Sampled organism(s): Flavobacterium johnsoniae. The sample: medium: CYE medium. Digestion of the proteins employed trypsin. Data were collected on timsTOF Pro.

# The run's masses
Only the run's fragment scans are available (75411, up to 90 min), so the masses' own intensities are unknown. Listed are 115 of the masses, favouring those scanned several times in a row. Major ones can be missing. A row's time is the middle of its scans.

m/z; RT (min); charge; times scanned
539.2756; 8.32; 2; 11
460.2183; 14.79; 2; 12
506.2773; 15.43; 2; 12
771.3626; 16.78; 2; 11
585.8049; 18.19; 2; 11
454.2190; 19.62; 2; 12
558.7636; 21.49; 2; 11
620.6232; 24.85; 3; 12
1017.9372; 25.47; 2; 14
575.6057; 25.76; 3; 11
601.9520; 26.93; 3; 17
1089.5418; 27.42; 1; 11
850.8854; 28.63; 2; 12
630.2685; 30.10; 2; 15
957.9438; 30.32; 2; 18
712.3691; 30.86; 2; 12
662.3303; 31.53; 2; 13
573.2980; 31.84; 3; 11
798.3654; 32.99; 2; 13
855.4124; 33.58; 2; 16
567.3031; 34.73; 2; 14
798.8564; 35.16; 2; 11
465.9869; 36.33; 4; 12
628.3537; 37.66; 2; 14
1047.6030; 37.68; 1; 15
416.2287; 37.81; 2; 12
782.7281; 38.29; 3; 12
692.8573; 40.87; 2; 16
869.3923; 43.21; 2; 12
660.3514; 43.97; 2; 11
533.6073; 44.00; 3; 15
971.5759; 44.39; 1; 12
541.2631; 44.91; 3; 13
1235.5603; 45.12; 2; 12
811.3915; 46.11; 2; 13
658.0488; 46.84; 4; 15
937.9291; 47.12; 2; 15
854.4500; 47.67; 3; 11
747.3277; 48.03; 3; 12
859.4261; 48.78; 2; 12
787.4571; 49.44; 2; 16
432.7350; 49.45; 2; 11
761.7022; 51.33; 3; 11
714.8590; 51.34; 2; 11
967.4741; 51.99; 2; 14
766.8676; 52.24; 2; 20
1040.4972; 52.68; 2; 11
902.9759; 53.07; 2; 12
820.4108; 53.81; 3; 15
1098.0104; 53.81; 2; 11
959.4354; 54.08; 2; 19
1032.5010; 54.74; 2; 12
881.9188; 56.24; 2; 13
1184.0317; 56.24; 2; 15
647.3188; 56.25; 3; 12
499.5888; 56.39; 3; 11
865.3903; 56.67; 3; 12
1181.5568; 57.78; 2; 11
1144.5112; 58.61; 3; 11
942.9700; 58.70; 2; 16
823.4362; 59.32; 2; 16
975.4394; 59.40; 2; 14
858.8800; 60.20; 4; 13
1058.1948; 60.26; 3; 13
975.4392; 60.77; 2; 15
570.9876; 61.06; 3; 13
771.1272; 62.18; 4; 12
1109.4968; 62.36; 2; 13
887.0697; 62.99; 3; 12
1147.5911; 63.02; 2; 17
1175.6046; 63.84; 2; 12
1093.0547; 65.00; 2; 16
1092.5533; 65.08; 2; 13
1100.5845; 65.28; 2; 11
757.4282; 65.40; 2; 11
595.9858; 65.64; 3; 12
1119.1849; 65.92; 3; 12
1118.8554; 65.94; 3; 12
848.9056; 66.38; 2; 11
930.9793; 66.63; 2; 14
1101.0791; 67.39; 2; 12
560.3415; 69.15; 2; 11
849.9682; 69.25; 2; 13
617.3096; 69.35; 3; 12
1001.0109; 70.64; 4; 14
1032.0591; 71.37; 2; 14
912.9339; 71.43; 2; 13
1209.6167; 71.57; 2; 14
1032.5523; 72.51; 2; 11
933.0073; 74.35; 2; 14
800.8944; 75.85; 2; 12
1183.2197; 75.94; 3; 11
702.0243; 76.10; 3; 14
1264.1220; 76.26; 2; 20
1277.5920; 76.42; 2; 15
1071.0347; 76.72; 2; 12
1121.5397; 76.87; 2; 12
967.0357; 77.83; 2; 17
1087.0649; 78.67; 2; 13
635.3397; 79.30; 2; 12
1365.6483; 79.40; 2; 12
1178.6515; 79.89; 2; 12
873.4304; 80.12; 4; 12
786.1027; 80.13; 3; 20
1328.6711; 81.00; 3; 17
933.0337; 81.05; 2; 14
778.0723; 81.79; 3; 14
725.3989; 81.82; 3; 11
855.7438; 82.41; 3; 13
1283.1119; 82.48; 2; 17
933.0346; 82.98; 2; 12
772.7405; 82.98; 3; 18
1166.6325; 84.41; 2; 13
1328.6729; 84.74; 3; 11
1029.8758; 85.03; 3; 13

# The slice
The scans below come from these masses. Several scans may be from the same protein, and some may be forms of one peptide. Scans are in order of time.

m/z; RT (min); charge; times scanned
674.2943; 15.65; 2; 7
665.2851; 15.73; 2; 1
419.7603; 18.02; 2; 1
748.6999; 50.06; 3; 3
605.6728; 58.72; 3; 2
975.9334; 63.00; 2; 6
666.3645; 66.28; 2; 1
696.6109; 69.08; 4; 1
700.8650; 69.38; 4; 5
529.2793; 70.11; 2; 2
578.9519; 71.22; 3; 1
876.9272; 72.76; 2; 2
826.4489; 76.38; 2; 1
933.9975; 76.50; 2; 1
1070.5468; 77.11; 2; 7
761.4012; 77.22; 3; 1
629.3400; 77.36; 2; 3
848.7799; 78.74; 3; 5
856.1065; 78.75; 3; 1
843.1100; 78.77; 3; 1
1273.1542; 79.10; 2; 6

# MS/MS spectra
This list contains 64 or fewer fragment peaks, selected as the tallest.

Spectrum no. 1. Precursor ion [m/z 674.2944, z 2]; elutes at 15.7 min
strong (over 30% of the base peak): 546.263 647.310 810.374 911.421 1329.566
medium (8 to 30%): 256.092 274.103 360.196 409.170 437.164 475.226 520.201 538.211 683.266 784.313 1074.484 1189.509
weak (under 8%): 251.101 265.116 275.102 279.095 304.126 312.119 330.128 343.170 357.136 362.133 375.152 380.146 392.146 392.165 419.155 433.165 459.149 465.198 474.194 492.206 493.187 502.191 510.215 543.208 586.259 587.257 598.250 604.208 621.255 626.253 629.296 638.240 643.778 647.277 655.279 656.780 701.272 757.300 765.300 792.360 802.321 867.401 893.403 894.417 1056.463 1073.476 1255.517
Peptide: GTDYTYTADGQR
Assignment confidence: high, 99%
From: SusC-like TonB-dependent receptor (Fjoh_0403, A5FMY7)
Assignments:
  251.101 internal DY-28
  256.092 b(3)-18
  265.116 internal YT
  274.103 b(3)
  279.095 internal DY
  343.170 y(3)-17
  360.196 y(3)
  362.133 internal TDY-18
  380.146 internal TDY
  409.170 a(4)
  419.155 b(4)-18
  437.164 b(4)
  475.226 y(4)
  510.215 a(5)
  520.201 b(5)-18
  538.211 b(5)
  543.208 internal DYTY
  546.263 y(5)
  586.259 y(10)-18^2
  629.296 y(6)-18
  647.310 y(6)
  683.266 b(6)-18
  701.272 b(6)
  784.313 b(7)-18
  792.360 y(7)-18
  802.321 b(7)
  810.374 y(7)
  893.403 y(8)-18
  911.421 y(8)
  1056.463 y(9)-18
  1074.484 y(9)
  1189.509 y(10)

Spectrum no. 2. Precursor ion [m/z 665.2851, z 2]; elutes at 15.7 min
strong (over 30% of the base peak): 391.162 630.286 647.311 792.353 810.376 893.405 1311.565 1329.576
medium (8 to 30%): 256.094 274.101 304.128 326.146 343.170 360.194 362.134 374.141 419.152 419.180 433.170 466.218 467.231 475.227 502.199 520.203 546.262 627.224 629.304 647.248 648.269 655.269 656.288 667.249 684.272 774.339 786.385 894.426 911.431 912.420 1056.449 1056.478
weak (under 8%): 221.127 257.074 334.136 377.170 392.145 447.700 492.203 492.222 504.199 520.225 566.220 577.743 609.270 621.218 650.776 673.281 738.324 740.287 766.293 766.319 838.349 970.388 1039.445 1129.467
Against scan 1, the neutral mass is about 18.02 Da lighter. Shared peaks include scan 1's b(3), y(3), y(4), y(5), y(6) and y(7). Moved by the same mass: scan 1's b(5) to 520.203, y(8) to 893.405, y(9) to 1056.478.
Peptide: GTDYT[Dehydrated]YTADGQR
Assignment confidence: fairly high, 90%
From: SusC-like TonB-dependent receptor (Fjoh_0403, A5FMY7)
Assignments:
  256.094 b(3)-18
  274.101 b(3)
  343.170 y(3)-17
  360.194 y(3)
  362.134 internal DYT[Dehydrated]
  419.152 b(4)-18
  475.227 y(4)
  502.199 b(5)-18
  520.203 b(5)
  520.225 y(9)-17^2
  546.262 y(5)
  577.743 y(10)-17^2
  629.304 y(6)-18
  630.286 y(6)-17
  647.311 y(6)
  656.288 p-18^2
  766.293 b(7)-18
  792.353 y(7)-18
  810.376 y(7)
  893.405 y(8)
  970.388 b(9)
  1039.445 y(9)-17
  1056.478 y(9)
  1329.576 p

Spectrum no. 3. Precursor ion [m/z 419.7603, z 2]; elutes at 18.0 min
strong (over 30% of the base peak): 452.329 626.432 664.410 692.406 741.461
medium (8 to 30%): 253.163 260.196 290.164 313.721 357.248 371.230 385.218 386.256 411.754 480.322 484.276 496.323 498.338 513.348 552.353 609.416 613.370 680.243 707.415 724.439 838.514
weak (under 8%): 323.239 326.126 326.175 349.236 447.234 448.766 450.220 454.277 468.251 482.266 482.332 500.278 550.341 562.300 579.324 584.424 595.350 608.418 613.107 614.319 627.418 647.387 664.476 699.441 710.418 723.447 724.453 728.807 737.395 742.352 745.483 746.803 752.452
Peptide: PDLRPIK
Assignment confidence: high, 99%
From: SusC-like TonB-dependent receptor (Fjoh_0403, A5FMY7)
Assignments:
  260.196 y(2)
  290.164 b(5)^2
  313.721 y(5)^2
  326.175 b(3)
  357.248 y(3)
  371.230 y(6)^2
  385.218 internal DLR
  454.277 a(4)
  482.266 b(4)
  496.323 y(4)-17
  513.348 y(4)
  562.300 b(5)-17
  579.324 b(5)
  609.416 y(5)-17
  626.432 y(5)
  664.410 a(6)
  692.406 b(6)
  723.447 y(6)-18
  724.439 y(6)-17
  741.461 y(6)
  838.514 p

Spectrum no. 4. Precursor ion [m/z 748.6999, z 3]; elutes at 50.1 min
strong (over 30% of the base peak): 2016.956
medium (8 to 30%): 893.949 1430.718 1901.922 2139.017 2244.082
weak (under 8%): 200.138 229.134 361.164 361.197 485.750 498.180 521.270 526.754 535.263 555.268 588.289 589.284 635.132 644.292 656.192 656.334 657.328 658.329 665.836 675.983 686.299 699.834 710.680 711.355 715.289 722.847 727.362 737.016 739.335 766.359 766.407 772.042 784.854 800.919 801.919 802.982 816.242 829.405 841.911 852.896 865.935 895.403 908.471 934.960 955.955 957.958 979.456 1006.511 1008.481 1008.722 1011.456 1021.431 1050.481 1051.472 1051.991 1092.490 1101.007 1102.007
Peptide: N[Deamidated]INDGEAVRVPYSTATGYTSK
Assignment confidence: medium, 75%
Other candidates: NIN[Deamidated]DGEAVRVPYSTATGYTSK [very low, 20%]
The site of the modification is ambiguous.
From: SusC-like TonB-dependent receptor (Fjoh_0403, A5FMY7)
Assignments under the best match:
  498.180 b(5)-17
  526.754 b(10)-17^2
  535.263 b(10)^2
  555.268 y(5)
  588.289 y(11)^2
  656.334 y(6)
  699.834 b(13)-18^2
  715.289 b(7)
  727.362 y(7)
  800.919 y(15)^2
  893.949 y(17)^2
  1008.481 y(19)^2
  1430.718 y(13)
  1901.922 y(18)
  2244.082 p

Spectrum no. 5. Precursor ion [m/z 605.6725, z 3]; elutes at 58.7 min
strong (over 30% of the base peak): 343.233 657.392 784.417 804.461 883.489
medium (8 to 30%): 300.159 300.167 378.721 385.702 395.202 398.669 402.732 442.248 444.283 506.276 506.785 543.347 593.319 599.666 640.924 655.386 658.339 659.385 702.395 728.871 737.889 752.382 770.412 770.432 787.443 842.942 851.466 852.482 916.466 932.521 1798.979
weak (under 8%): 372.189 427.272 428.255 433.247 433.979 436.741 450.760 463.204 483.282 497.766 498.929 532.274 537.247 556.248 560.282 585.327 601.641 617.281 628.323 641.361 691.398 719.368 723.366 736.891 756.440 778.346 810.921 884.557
Peptide: IENKGIEVQFNVTPVK
Assignment confidence: high, 99%
From: SusC-like TonB-dependent receptor (Fjoh_0403, A5FMY7)
Assignments:
  300.167 internal NKG
  343.233 y(3)
  372.189 internal ENK
  402.732 y(7)^2
  433.247 b(8)-18^2
  442.248 b(8)^2
  444.283 y(4)
  497.766 b(9)-17^2
  506.276 b(9)^2
  543.347 y(5)
  599.666 p-18^3
  628.323 b(11)-17^2
  655.386 b(6)
  657.392 y(6)
  736.891 b(13)^2
  784.417 b(7)
  787.443 y(7)-17
  804.461 y(7)
  842.942 y(15)-17^2
  851.466 y(15)^2
  883.489 b(8)
  932.521 y(8)

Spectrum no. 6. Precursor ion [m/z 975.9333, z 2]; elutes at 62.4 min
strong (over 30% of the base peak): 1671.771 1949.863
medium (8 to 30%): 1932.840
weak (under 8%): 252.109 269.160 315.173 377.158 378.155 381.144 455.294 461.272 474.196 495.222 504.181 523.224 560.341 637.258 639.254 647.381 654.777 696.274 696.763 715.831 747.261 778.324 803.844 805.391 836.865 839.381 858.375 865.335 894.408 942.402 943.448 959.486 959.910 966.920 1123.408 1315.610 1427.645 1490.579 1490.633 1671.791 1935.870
Peptide: YDPFNNNQM[Oxidation]YSVNSIK isolated at M+1
Assignment confidence: low, 60%
Other candidates: YDPFNNNQ[Deamidated]M[Oxidation]YSVNSIK [very low, 5%]; YDPFNNN[Deamidated]QM[Oxidation]YSVNSIK [very low, 5%]; YDPFNN[Deamidated]NQM[Oxidation]YSVNSIK [very low, 5%]
From: SusC-like TonB-dependent receptor (Fjoh_0403, A5FMY7), if the peptide is right
Assignments under the best match:
  461.272 y(4)
  474.196 internal DPFN
  495.222 a(4)
  523.224 b(4)
  560.341 y(5)
  637.258 b(5)
  647.381 y(6)
  865.335 b(7)
  966.920 p-17^2
  1123.408 b(9)-17
  1427.645 y(12)
  1671.771 y(14)
  1949.863 p

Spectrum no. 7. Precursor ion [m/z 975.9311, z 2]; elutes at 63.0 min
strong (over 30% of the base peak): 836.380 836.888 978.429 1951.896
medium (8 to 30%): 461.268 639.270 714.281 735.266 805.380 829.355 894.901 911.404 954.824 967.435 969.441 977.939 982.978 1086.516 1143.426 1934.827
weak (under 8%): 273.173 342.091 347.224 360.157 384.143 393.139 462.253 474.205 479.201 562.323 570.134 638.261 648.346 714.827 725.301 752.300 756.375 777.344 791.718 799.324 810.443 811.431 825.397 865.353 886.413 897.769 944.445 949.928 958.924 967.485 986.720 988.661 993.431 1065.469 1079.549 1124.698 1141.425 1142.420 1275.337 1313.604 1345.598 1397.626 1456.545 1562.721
Peptide: YDPFN[Deamidated]NNQM[Oxidation]YSVNSIK
Assignment confidence: very low, 35%
Other candidates: YDPFNNNQ[Deamidated]M[Oxidation]YSVNSIK [very low, 20%]; YDPFNN[Deamidated]NQM[Oxidation]YSVNSIK [very low, 10%]; YDPFNNNQM[Oxidation]YSVN[Deamidated]SIK [very low, 5%]
The site of the modification is ambiguous.
From: SusC-like TonB-dependent receptor (Fjoh_0403, A5FMY7), if the peptide is right
Assignments under the best match:
  347.224 y(3)
  360.157 internal DPF
  461.268 y(4)
  714.827 y(12)^2
  735.266 b(6)-17
  752.300 b(6)
  810.443 y(7)
  836.888 y(14)^2
  967.435 p-17^2
  1141.425 b(9)
  1313.604 y(11)

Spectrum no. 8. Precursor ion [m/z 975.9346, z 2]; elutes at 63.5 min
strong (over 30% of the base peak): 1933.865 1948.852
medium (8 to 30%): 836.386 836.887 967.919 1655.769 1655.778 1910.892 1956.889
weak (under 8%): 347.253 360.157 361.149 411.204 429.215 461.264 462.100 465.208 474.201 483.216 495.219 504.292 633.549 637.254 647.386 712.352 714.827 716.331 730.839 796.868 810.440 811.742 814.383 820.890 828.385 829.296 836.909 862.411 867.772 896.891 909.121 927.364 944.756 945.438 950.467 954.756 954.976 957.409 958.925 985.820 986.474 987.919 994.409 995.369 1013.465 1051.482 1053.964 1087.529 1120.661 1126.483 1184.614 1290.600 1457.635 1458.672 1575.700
Peptide: YDPFNNN[Deamidated]QM[Oxidation]YSVNSIK
Assignment confidence: very low, 25%
Other candidates: YDPFNN[Deamidated]NQM[Oxidation]YSVNSIK [very low, 20%]; YDPFNNNQ[Deamidated]M[Oxidation]YSVNSIK [very low, 15%]
The site of the modification is ambiguous.
From: SusC-like TonB-dependent receptor (Fjoh_0403, A5FMY7), if the peptide is right
Assignments under the best match:
  461.264 y(4)
  637.254 b(5)
  714.827 y(12)^2
  810.440 y(7)
  828.385 y(14)-17^2
  836.887 y(14)^2
  994.409 b(8)
  1575.700 y(13)
  1655.769 y(14)-17

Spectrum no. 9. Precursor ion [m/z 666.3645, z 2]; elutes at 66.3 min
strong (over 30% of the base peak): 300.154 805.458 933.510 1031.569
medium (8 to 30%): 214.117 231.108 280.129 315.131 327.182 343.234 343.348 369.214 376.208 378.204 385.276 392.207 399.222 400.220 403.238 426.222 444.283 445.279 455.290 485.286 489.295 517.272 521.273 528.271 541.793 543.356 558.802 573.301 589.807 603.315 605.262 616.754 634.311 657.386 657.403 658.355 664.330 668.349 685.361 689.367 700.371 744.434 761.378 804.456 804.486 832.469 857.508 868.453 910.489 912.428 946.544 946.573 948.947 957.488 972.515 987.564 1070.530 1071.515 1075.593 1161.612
Against scan 5, the neutral mass is about 483.28 Da lighter. The peaks in common include scan 5's y(3), y(4), y(5), y(6) and y(7).
Peptide: GIEVQ[Deamidated]FNVTPVK
Assignment confidence: high, 98%
From: SusC-like TonB-dependent receptor (Fjoh_0403, A5FMY7)
Assignments:
  300.154 b(3)
  343.234 y(3)
  399.222 b(4)
  444.283 y(4)
  528.271 b(5)
  543.356 y(5)
  657.386 y(6)
  804.456 y(7)
  933.510 y(8)
  1161.612 y(10)

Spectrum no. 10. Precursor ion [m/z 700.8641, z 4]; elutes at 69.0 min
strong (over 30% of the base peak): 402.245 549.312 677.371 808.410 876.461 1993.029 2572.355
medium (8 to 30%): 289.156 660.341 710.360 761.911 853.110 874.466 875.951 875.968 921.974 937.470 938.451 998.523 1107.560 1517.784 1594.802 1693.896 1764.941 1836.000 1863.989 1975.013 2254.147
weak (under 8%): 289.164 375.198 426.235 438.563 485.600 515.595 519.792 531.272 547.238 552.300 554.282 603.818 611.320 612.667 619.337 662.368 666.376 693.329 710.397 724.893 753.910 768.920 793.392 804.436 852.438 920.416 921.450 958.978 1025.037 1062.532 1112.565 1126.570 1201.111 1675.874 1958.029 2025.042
Peptide: NNPDLRPIKTNTTEVGLEMQFLNR
Assignment confidence: fairly high, 90%
From: SusC-like TonB-dependent receptor (Fjoh_0403, A5FMY7)
Assignments:
  289.164 y(2)
  402.245 y(3)
  549.312 y(4)
  554.282 y(9)^2
  603.818 y(10)^2
  660.341 y(5)-17
  677.371 y(5)
  693.329 b(6)-17
  710.360 b(6)
  808.410 y(6)
  875.951 b(16)^2
  920.416 y(7)-17
  1062.532 b(19)^2
  1107.560 y(9)
  1126.570 b(20)^2
  1594.802 b(14)
  1675.874 b(15)-18
  1693.896 b(15)
  1836.000 a(17)
  1863.989 b(17)
  1975.013 b(18)-18
  1993.029 b(18)
  2572.355 y(22)

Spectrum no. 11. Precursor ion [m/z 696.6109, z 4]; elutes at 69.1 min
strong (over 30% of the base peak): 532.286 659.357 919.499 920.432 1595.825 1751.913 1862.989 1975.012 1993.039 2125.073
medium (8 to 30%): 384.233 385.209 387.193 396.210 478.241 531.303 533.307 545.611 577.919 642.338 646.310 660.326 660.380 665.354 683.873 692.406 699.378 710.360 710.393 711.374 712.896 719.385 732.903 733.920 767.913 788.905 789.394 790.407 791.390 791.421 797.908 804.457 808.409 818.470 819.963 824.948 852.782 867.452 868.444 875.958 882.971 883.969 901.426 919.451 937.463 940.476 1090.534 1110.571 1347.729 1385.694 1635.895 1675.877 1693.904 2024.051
Peptide: NNPDLRPIKTNTTEVGLEMQFLN[Ammonia-loss]R
Assignment confidence: very low, 35%
From: SusC-like TonB-dependent receptor (Fjoh_0403, A5FMY7), if the peptide is right
Assignments:
  532.286 y(4)
  692.406 internal PDLRPI
  710.360 b(6)
  788.905 b(14)-18^2
  789.394 b(7)-18
  791.390 y(6)
  797.908 b(14)^2
  867.452 b(16)-17^2
  875.958 b(16)^2
  920.432 y(7)
  1090.534 y(9)
  1675.877 b(15)-18
  1693.904 b(15)
  1975.012 b(18)-18
  1993.039 b(18)

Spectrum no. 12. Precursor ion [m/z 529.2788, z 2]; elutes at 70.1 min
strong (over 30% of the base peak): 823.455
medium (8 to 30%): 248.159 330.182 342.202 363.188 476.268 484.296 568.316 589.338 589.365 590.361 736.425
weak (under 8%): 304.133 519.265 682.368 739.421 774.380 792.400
Peptide: SFSFLIDTK
Assignment confidence: high, 99%
From: SusC-like TonB-dependent receptor (Fjoh_0403, A5FMY7)
Assignments:
  248.159 y(2)
  304.133 b(3)-18
  342.202 internal LID
  363.188 y(3)
  476.268 y(4)
  589.365 y(5)
  736.425 y(6)
  792.400 b(7)-18
  823.455 y(7)

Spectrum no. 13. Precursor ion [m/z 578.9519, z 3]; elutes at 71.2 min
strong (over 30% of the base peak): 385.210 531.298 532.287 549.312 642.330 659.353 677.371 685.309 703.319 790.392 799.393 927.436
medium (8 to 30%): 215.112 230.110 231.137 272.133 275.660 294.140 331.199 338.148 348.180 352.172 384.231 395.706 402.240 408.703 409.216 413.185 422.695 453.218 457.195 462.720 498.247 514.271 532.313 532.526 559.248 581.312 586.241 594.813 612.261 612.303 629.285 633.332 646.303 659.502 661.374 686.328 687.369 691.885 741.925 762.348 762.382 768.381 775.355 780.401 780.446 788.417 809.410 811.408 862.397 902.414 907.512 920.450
Peptide: unassigned

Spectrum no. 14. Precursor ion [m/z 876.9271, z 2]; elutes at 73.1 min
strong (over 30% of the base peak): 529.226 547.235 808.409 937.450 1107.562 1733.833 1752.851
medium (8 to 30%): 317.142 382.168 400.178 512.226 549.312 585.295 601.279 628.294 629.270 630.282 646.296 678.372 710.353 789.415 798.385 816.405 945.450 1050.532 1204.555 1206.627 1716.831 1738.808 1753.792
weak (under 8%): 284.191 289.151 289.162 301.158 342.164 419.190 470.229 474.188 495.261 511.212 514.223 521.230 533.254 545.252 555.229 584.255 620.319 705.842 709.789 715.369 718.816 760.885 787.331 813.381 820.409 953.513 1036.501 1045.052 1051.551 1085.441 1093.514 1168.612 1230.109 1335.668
Relative to scan 10, the neutral mass is about 1047.59 Da lighter. Shared peaks include that scan's y(2), y(4), y(6) and y(9). Shifted by that mass: scan 10's b(15) to 646.296 (b(6) here), b(17) to 816.405 (b(8) here), b(18) to 945.450 (b(9) here).
Peptide: TNTTEVGLEMQFLNR
Assignment confidence: high, 99%
From: SusC-like TonB-dependent receptor (Fjoh_0403, A5FMY7)
Assignments:
  289.151 a(3)
  289.162 y(2)
  317.142 b(3)
  400.178 b(4)-18
  529.226 b(5)-18
  547.235 b(5)
  549.312 y(4)
  628.294 b(6)-18
  629.270 b(6)-17
  646.296 b(6)
  710.353 y(12)-17^2
  798.385 b(8)-18
  808.409 y(6)
  816.405 b(8)
  937.450 y(7)
  945.450 b(9)
  1050.532 y(8)
  1107.562 y(9)
  1204.555 b(11)
  1206.627 y(10)
  1335.668 y(11)
  1752.851 p

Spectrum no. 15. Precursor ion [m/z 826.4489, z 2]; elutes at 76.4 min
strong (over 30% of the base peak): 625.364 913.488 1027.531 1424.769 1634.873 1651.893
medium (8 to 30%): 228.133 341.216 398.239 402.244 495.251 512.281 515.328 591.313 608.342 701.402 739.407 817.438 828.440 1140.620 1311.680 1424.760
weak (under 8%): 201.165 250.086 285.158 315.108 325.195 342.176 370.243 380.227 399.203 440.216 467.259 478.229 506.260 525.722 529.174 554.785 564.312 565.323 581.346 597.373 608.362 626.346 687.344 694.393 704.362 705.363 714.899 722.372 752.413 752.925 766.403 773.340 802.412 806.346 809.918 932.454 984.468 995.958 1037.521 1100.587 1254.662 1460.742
Peptide: NIIGNINPDWIGGIR
Assignment confidence: high, 99%
From: SusC-like TonB-dependent receptor (Fjoh_0403, A5FMY7)
Assignments:
  228.133 b(2)
  341.216 b(3)
  342.176 internal NIN
  370.243 a(4)
  380.227 b(4)-18
  398.239 b(4)
  402.244 y(4)
  495.251 b(5)-17
  512.281 b(5)
  515.328 y(5)
  597.373 a(6)
  608.342 b(6)-17
  625.364 b(6)
  701.402 y(6)
  704.362 y(13)-17^2
  722.372 b(7)-17
  739.407 b(7)
  817.438 p-18^2
  913.488 y(8)
  1027.531 y(9)
  1140.620 y(10)
  1254.662 y(11)
  1311.680 y(12)
  1424.769 y(13)
  1460.742 b(14)-17
  1651.893 p

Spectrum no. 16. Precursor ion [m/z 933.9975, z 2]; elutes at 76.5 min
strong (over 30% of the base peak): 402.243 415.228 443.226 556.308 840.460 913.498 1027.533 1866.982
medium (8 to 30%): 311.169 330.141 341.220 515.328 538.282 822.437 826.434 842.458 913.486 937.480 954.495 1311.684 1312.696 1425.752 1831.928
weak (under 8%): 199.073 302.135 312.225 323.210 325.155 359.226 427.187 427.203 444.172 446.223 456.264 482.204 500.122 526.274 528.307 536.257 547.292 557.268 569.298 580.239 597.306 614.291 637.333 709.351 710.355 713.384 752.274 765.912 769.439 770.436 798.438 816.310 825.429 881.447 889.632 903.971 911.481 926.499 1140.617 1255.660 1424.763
Against scan 15, the neutral mass is about 215.10 Da heavier. The peaks in common include scan 15's y(4), y(5), y(8), y(9), y(10), y(12) and y(13). Moved by the same mass: scan 15's b(2) to 443.226 (b(4) here), b(3) to 556.308 (b(5) here), b(6) to 840.460 (b(8) here), b(7) to 954.495 (b(9) here).
Peptide: TNNIIGNINPDWIGGIR
Assignment confidence: high, 99%
From: SusC-like TonB-dependent receptor (Fjoh_0403, A5FMY7)
Assignments:
  199.073 b(2)-17
  330.141 b(3)
  341.220 internal NII
  402.243 y(4)
  415.228 a(4)
  443.226 b(4)
  515.328 y(5)
  556.308 b(5)
  709.351 b(7)-18
  710.355 b(7)-17
  769.439 y(14)^2
  798.438 y(7)-18
  822.437 b(8)-18
  826.434 y(15)^2
  840.460 b(8)
  913.486 y(8)
  926.499 a(9)
  937.480 b(9)-17
  954.495 b(9)
  1027.533 y(9)
  1140.617 y(10)
  1311.684 y(12)
  1424.763 y(13)
  1866.982 p

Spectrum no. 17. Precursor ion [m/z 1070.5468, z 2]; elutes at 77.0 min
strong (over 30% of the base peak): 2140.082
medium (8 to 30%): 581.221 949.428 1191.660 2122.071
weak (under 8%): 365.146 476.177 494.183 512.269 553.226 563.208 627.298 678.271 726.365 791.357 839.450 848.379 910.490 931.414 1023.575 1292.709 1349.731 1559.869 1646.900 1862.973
Peptide: GGYSESPLGTPALALVDTYTK
Assignment confidence: high, 99%
From: SusC-like TonB-dependent receptor (Fjoh_0403, A5FMY7)
Assignments:
  365.146 b(4)
  476.177 b(5)-18
  494.183 b(5)
  512.269 y(4)
  553.226 a(6)
  563.208 b(6)-18
  581.221 b(6)
  627.298 y(5)
  678.271 b(7)
  726.365 y(6)
  791.357 b(8)
  839.450 y(7)
  848.379 b(9)
  910.490 y(8)
  931.414 b(10)-18
  949.428 b(10)
  1023.575 y(9)
  1191.660 y(11)
  1292.709 y(12)
  1349.731 y(13)
  1559.869 y(15)
  1646.900 y(16)
  1862.973 y(18)
  2140.082 p

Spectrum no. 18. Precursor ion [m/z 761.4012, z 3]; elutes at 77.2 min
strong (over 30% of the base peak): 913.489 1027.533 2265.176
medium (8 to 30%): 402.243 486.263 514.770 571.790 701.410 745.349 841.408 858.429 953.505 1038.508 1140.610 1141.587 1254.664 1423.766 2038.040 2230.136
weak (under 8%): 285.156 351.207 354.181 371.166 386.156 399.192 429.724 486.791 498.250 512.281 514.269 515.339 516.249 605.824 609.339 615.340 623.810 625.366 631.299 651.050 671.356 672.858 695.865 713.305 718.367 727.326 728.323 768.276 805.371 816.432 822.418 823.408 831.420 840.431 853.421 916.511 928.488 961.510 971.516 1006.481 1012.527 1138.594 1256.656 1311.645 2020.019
Compared with scan 16, this peptide measures about 415.20 Da heavier. The peaks in common include that scan's y(4), y(5), y(8), y(9) and y(10). Moved by the same mass: scan 16's b(3) to 745.349 (b(7) here), b(4) to 858.429 (b(8) here), b(5) to 971.516 (b(9) here).
Peptide: INTSTNNIIGNINPDWIGGIR
Assignment confidence: high, 99%
From: SusC-like TonB-dependent receptor (Fjoh_0403, A5FMY7)
Assignments:
  285.156 internal IGN
  351.207 y(6)^2
  399.192 b(4)-17
  402.243 y(4)
  514.269 y(9)^2
  515.339 y(5)
  631.299 b(6)
  701.410 y(6)
  727.326 b(7)-18
  728.323 b(7)-17
  745.349 b(7)
  816.432 y(7)
  840.431 b(8)-18
  841.408 b(8)-17
  858.429 b(8)
  913.489 y(8)
  953.505 b(9)-18
  971.516 b(9)
  1027.533 y(9)
  1140.610 y(10)
  1254.664 y(11)
  2038.040 y(19)-17

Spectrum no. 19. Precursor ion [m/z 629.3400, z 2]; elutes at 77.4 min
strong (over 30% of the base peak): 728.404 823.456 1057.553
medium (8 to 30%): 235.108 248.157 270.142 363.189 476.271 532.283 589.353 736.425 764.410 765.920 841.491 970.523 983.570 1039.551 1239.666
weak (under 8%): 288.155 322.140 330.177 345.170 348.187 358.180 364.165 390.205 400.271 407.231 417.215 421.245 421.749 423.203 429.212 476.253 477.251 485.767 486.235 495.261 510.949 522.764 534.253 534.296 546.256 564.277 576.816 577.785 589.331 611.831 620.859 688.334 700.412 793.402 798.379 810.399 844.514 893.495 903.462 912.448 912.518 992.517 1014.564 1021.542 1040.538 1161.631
Relative to scan 12, the neutral mass is about 200.12 Da heavier. Recurring here: scan 12's y(2), y(3), y(4), y(5), y(6) and y(7).
Peptide: SLSFSFLIDTK
Assignment confidence: high, 99%
From: SusC-like TonB-dependent receptor (Fjoh_0403, A5FMY7)
Assignments:
  235.108 internal SF
  248.157 y(2)
  270.142 b(3)-18
  288.155 b(3)
  322.140 internal SFS
  363.189 y(3)
  417.215 b(4)-18
  476.271 y(4)
  477.251 y(8)-17^2
  485.767 y(8)^2
  495.261 internal FSFL
  576.816 y(10)-18^2
  589.353 y(5)
  736.425 y(6)
  823.456 y(7)
  970.523 y(8)
  992.517 b(9)-18
  1039.551 y(9)-18
  1040.538 y(9)-17
  1057.553 y(9)
Further peaks fit a co-eluting peptide: RLDFPVLAAPAVTFGDITEVPKR, charge 4, m/z 628.85; its peaks: b(6) 728.404, b(7) 841.491, b(9) 983.570, y(9) 1014.564, y(10) 1161.631

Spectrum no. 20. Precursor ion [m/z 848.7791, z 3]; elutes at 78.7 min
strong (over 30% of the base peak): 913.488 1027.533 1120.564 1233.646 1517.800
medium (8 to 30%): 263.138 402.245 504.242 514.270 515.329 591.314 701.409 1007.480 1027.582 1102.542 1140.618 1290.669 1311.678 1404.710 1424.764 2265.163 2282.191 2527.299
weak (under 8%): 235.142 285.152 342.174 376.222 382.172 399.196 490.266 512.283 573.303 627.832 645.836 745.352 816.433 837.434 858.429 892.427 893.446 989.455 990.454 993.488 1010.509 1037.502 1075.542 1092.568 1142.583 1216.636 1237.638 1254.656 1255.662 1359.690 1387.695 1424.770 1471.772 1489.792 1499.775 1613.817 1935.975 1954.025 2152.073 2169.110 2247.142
Relative to scan 18, this peptide measures about 262.13 Da heavier. The peaks in common include that scan's y(5), y(6), y(7), y(8), y(9), y(9)^2, y(10) and y(11). Shifted by that mass: scan 18's b(7) to 1007.480 (b(9) here), b(8) to 1120.564 (b(10) here), b(9) to 1233.646 (b(11) here).
Peptide: YVINTSTNNIIGNINPDWIGGIR
Assignment confidence: high, 99%
From: SusC-like TonB-dependent receptor (Fjoh_0403, A5FMY7)
Assignments:
  235.142 a(2)
  263.138 b(2)
  342.174 internal NNI
  376.222 b(3)
  399.196 internal GNIN
  402.245 y(4)
  490.266 b(4)
  514.270 y(9)^2
  515.329 y(5)
  573.303 b(5)-18
  591.314 b(5)
  627.832 y(11)^2
  701.409 y(6)
  816.433 y(7)
  913.488 y(8)
  990.454 b(9)-17
  1007.480 b(9)
  1010.509 y(9)-17
  1027.533 y(9)
  1092.568 a(10)
  1102.542 b(10)-18
  1120.564 b(10)
  1140.618 y(10)
  1233.646 b(11)
  1237.638 y(11)-17
  1254.656 y(11)
  1255.662 y(11) iso1
  1290.669 b(12)
  1311.678 y(12)
  1387.695 b(13)-17
  1404.710 b(13)
  1424.764 y(13)
  1489.792 a(14)
  1499.775 b(14)-18
  1517.800 b(14)
  1613.817 b(15)-18
  1954.025 y(18)
  2152.073 y(20)-17
  2169.110 y(20)
  2265.163 y(21)-17
  2282.191 y(21)

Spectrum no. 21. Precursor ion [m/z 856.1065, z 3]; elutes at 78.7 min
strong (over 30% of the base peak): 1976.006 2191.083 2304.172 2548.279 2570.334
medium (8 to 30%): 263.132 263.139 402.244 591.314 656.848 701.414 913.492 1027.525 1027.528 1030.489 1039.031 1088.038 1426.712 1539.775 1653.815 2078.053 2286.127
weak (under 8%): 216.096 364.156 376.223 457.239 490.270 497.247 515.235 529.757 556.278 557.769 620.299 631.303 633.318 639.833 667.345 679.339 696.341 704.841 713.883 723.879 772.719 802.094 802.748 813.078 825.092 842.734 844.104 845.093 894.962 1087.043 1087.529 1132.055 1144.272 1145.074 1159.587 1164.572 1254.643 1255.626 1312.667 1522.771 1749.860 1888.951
Peptide: unknown

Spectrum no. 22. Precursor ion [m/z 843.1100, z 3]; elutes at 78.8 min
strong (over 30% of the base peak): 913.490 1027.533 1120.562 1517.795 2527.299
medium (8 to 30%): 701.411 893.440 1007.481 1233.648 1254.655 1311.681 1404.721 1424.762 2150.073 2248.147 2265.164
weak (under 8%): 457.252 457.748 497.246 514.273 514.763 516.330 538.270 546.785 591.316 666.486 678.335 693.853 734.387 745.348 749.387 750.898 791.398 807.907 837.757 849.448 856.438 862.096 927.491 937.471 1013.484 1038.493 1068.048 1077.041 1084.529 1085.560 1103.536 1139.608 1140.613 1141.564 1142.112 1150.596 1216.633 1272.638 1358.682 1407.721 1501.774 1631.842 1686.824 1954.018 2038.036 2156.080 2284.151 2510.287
Peptide: no peptide assigned

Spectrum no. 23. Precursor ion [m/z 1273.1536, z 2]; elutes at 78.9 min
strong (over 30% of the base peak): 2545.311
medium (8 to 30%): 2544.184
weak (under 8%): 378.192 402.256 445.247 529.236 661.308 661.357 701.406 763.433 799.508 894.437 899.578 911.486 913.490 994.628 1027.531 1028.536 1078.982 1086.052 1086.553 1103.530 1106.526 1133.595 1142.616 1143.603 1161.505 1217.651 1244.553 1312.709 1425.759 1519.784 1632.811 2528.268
Peptide: YVINTSTNNIIGN[Deamidated]INPDWIGGIR
Assignment confidence: low, 45%
From: SusC-like TonB-dependent receptor (Fjoh_0403, A5FMY7), if the peptide is right
Assignments:
  661.308 b(6)-17
  701.406 y(6)
  913.490 y(8)
  1027.531 y(9)
  1028.536 y(19)^2
  1103.530 b(10)-17
  1133.595 y(21)-17^2
  1425.759 y(13)
  1632.811 b(15)
  2545.311 p

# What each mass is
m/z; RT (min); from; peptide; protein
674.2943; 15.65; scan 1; GTDYTYTADGQR; SusC-like TonB-dependent receptor (A5FMY7)
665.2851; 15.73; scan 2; GTDYT[Dehydrated]YTADGQR; SusC-like TonB-dependent receptor (A5FMY7)
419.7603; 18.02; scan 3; PDLRPIK; SusC-like TonB-dependent receptor (A5FMY7)
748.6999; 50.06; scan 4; N[Deamidated]INDGEAVRVPYSTATGYTSK (site uncertain); SusC-like TonB-dependent receptor (A5FMY7)
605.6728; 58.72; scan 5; IENKGIEVQFNVTPVK; SusC-like TonB-dependent receptor (A5FMY7)
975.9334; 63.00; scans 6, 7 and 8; YDPFNNNQM[Oxidation]YSVNSIK isolated at M+1 (uncertain); SusC-like TonB-dependent receptor (A5FMY7), if the peptide is right
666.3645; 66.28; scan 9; GIEVQ[Deamidated]FNVTPVK; SusC-like TonB-dependent receptor (A5FMY7)
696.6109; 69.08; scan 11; NNPDLRPIKTNTTEVGLEMQFLN[Ammonia-loss]R (only a guess); SusC-like TonB-dependent receptor (A5FMY7), if the peptide is right
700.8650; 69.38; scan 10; NNPDLRPIKTNTTEVGLEMQFLNR; SusC-like TonB-dependent receptor (A5FMY7)
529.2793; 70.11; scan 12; SFSFLIDTK; SusC-like TonB-dependent receptor (A5FMY7)
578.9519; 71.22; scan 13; unassigned; -
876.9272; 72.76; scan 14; TNTTEVGLEMQFLNR; SusC-like TonB-dependent receptor (A5FMY7)
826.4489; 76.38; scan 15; NIIGNINPDWIGGIR; SusC-like TonB-dependent receptor (A5FMY7)
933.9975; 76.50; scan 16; TNNIIGNINPDWIGGIR; SusC-like TonB-dependent receptor (A5FMY7)
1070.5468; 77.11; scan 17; GGYSESPLGTPALALVDTYTK; SusC-like TonB-dependent receptor (A5FMY7)
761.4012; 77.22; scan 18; INTSTNNIIGNINPDWIGGIR; SusC-like TonB-dependent receptor (A5FMY7)
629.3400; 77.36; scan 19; SLSFSFLIDTK; SusC-like TonB-dependent receptor (A5FMY7)
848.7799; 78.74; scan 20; YVINTSTNNIIGNINPDWIGGIR; SusC-like TonB-dependent receptor (A5FMY7)
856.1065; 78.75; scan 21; unassigned; -
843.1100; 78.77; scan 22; unassigned; -
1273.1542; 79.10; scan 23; YVINTSTNNIIGN[Deamidated]INPDWIGGIR (only a guess); SusC-like TonB-dependent receptor (A5FMY7), if the peptide is right

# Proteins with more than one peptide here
- Scans 1, 2, 3, 4, 5, 9, 10, 12, 14, 15, 16, 17, 18, 19 and 20: 14 peptides of SusC-like TonB-dependent receptor (Fjoh_0403, A5FMY7). These scans cover residues 696-716, 733-756, 767-787, 794-809, 862-873, 882-904 and 911-921 of its 1083 residues. Scans 6, 7, 8, 11 and 23 may belong here too.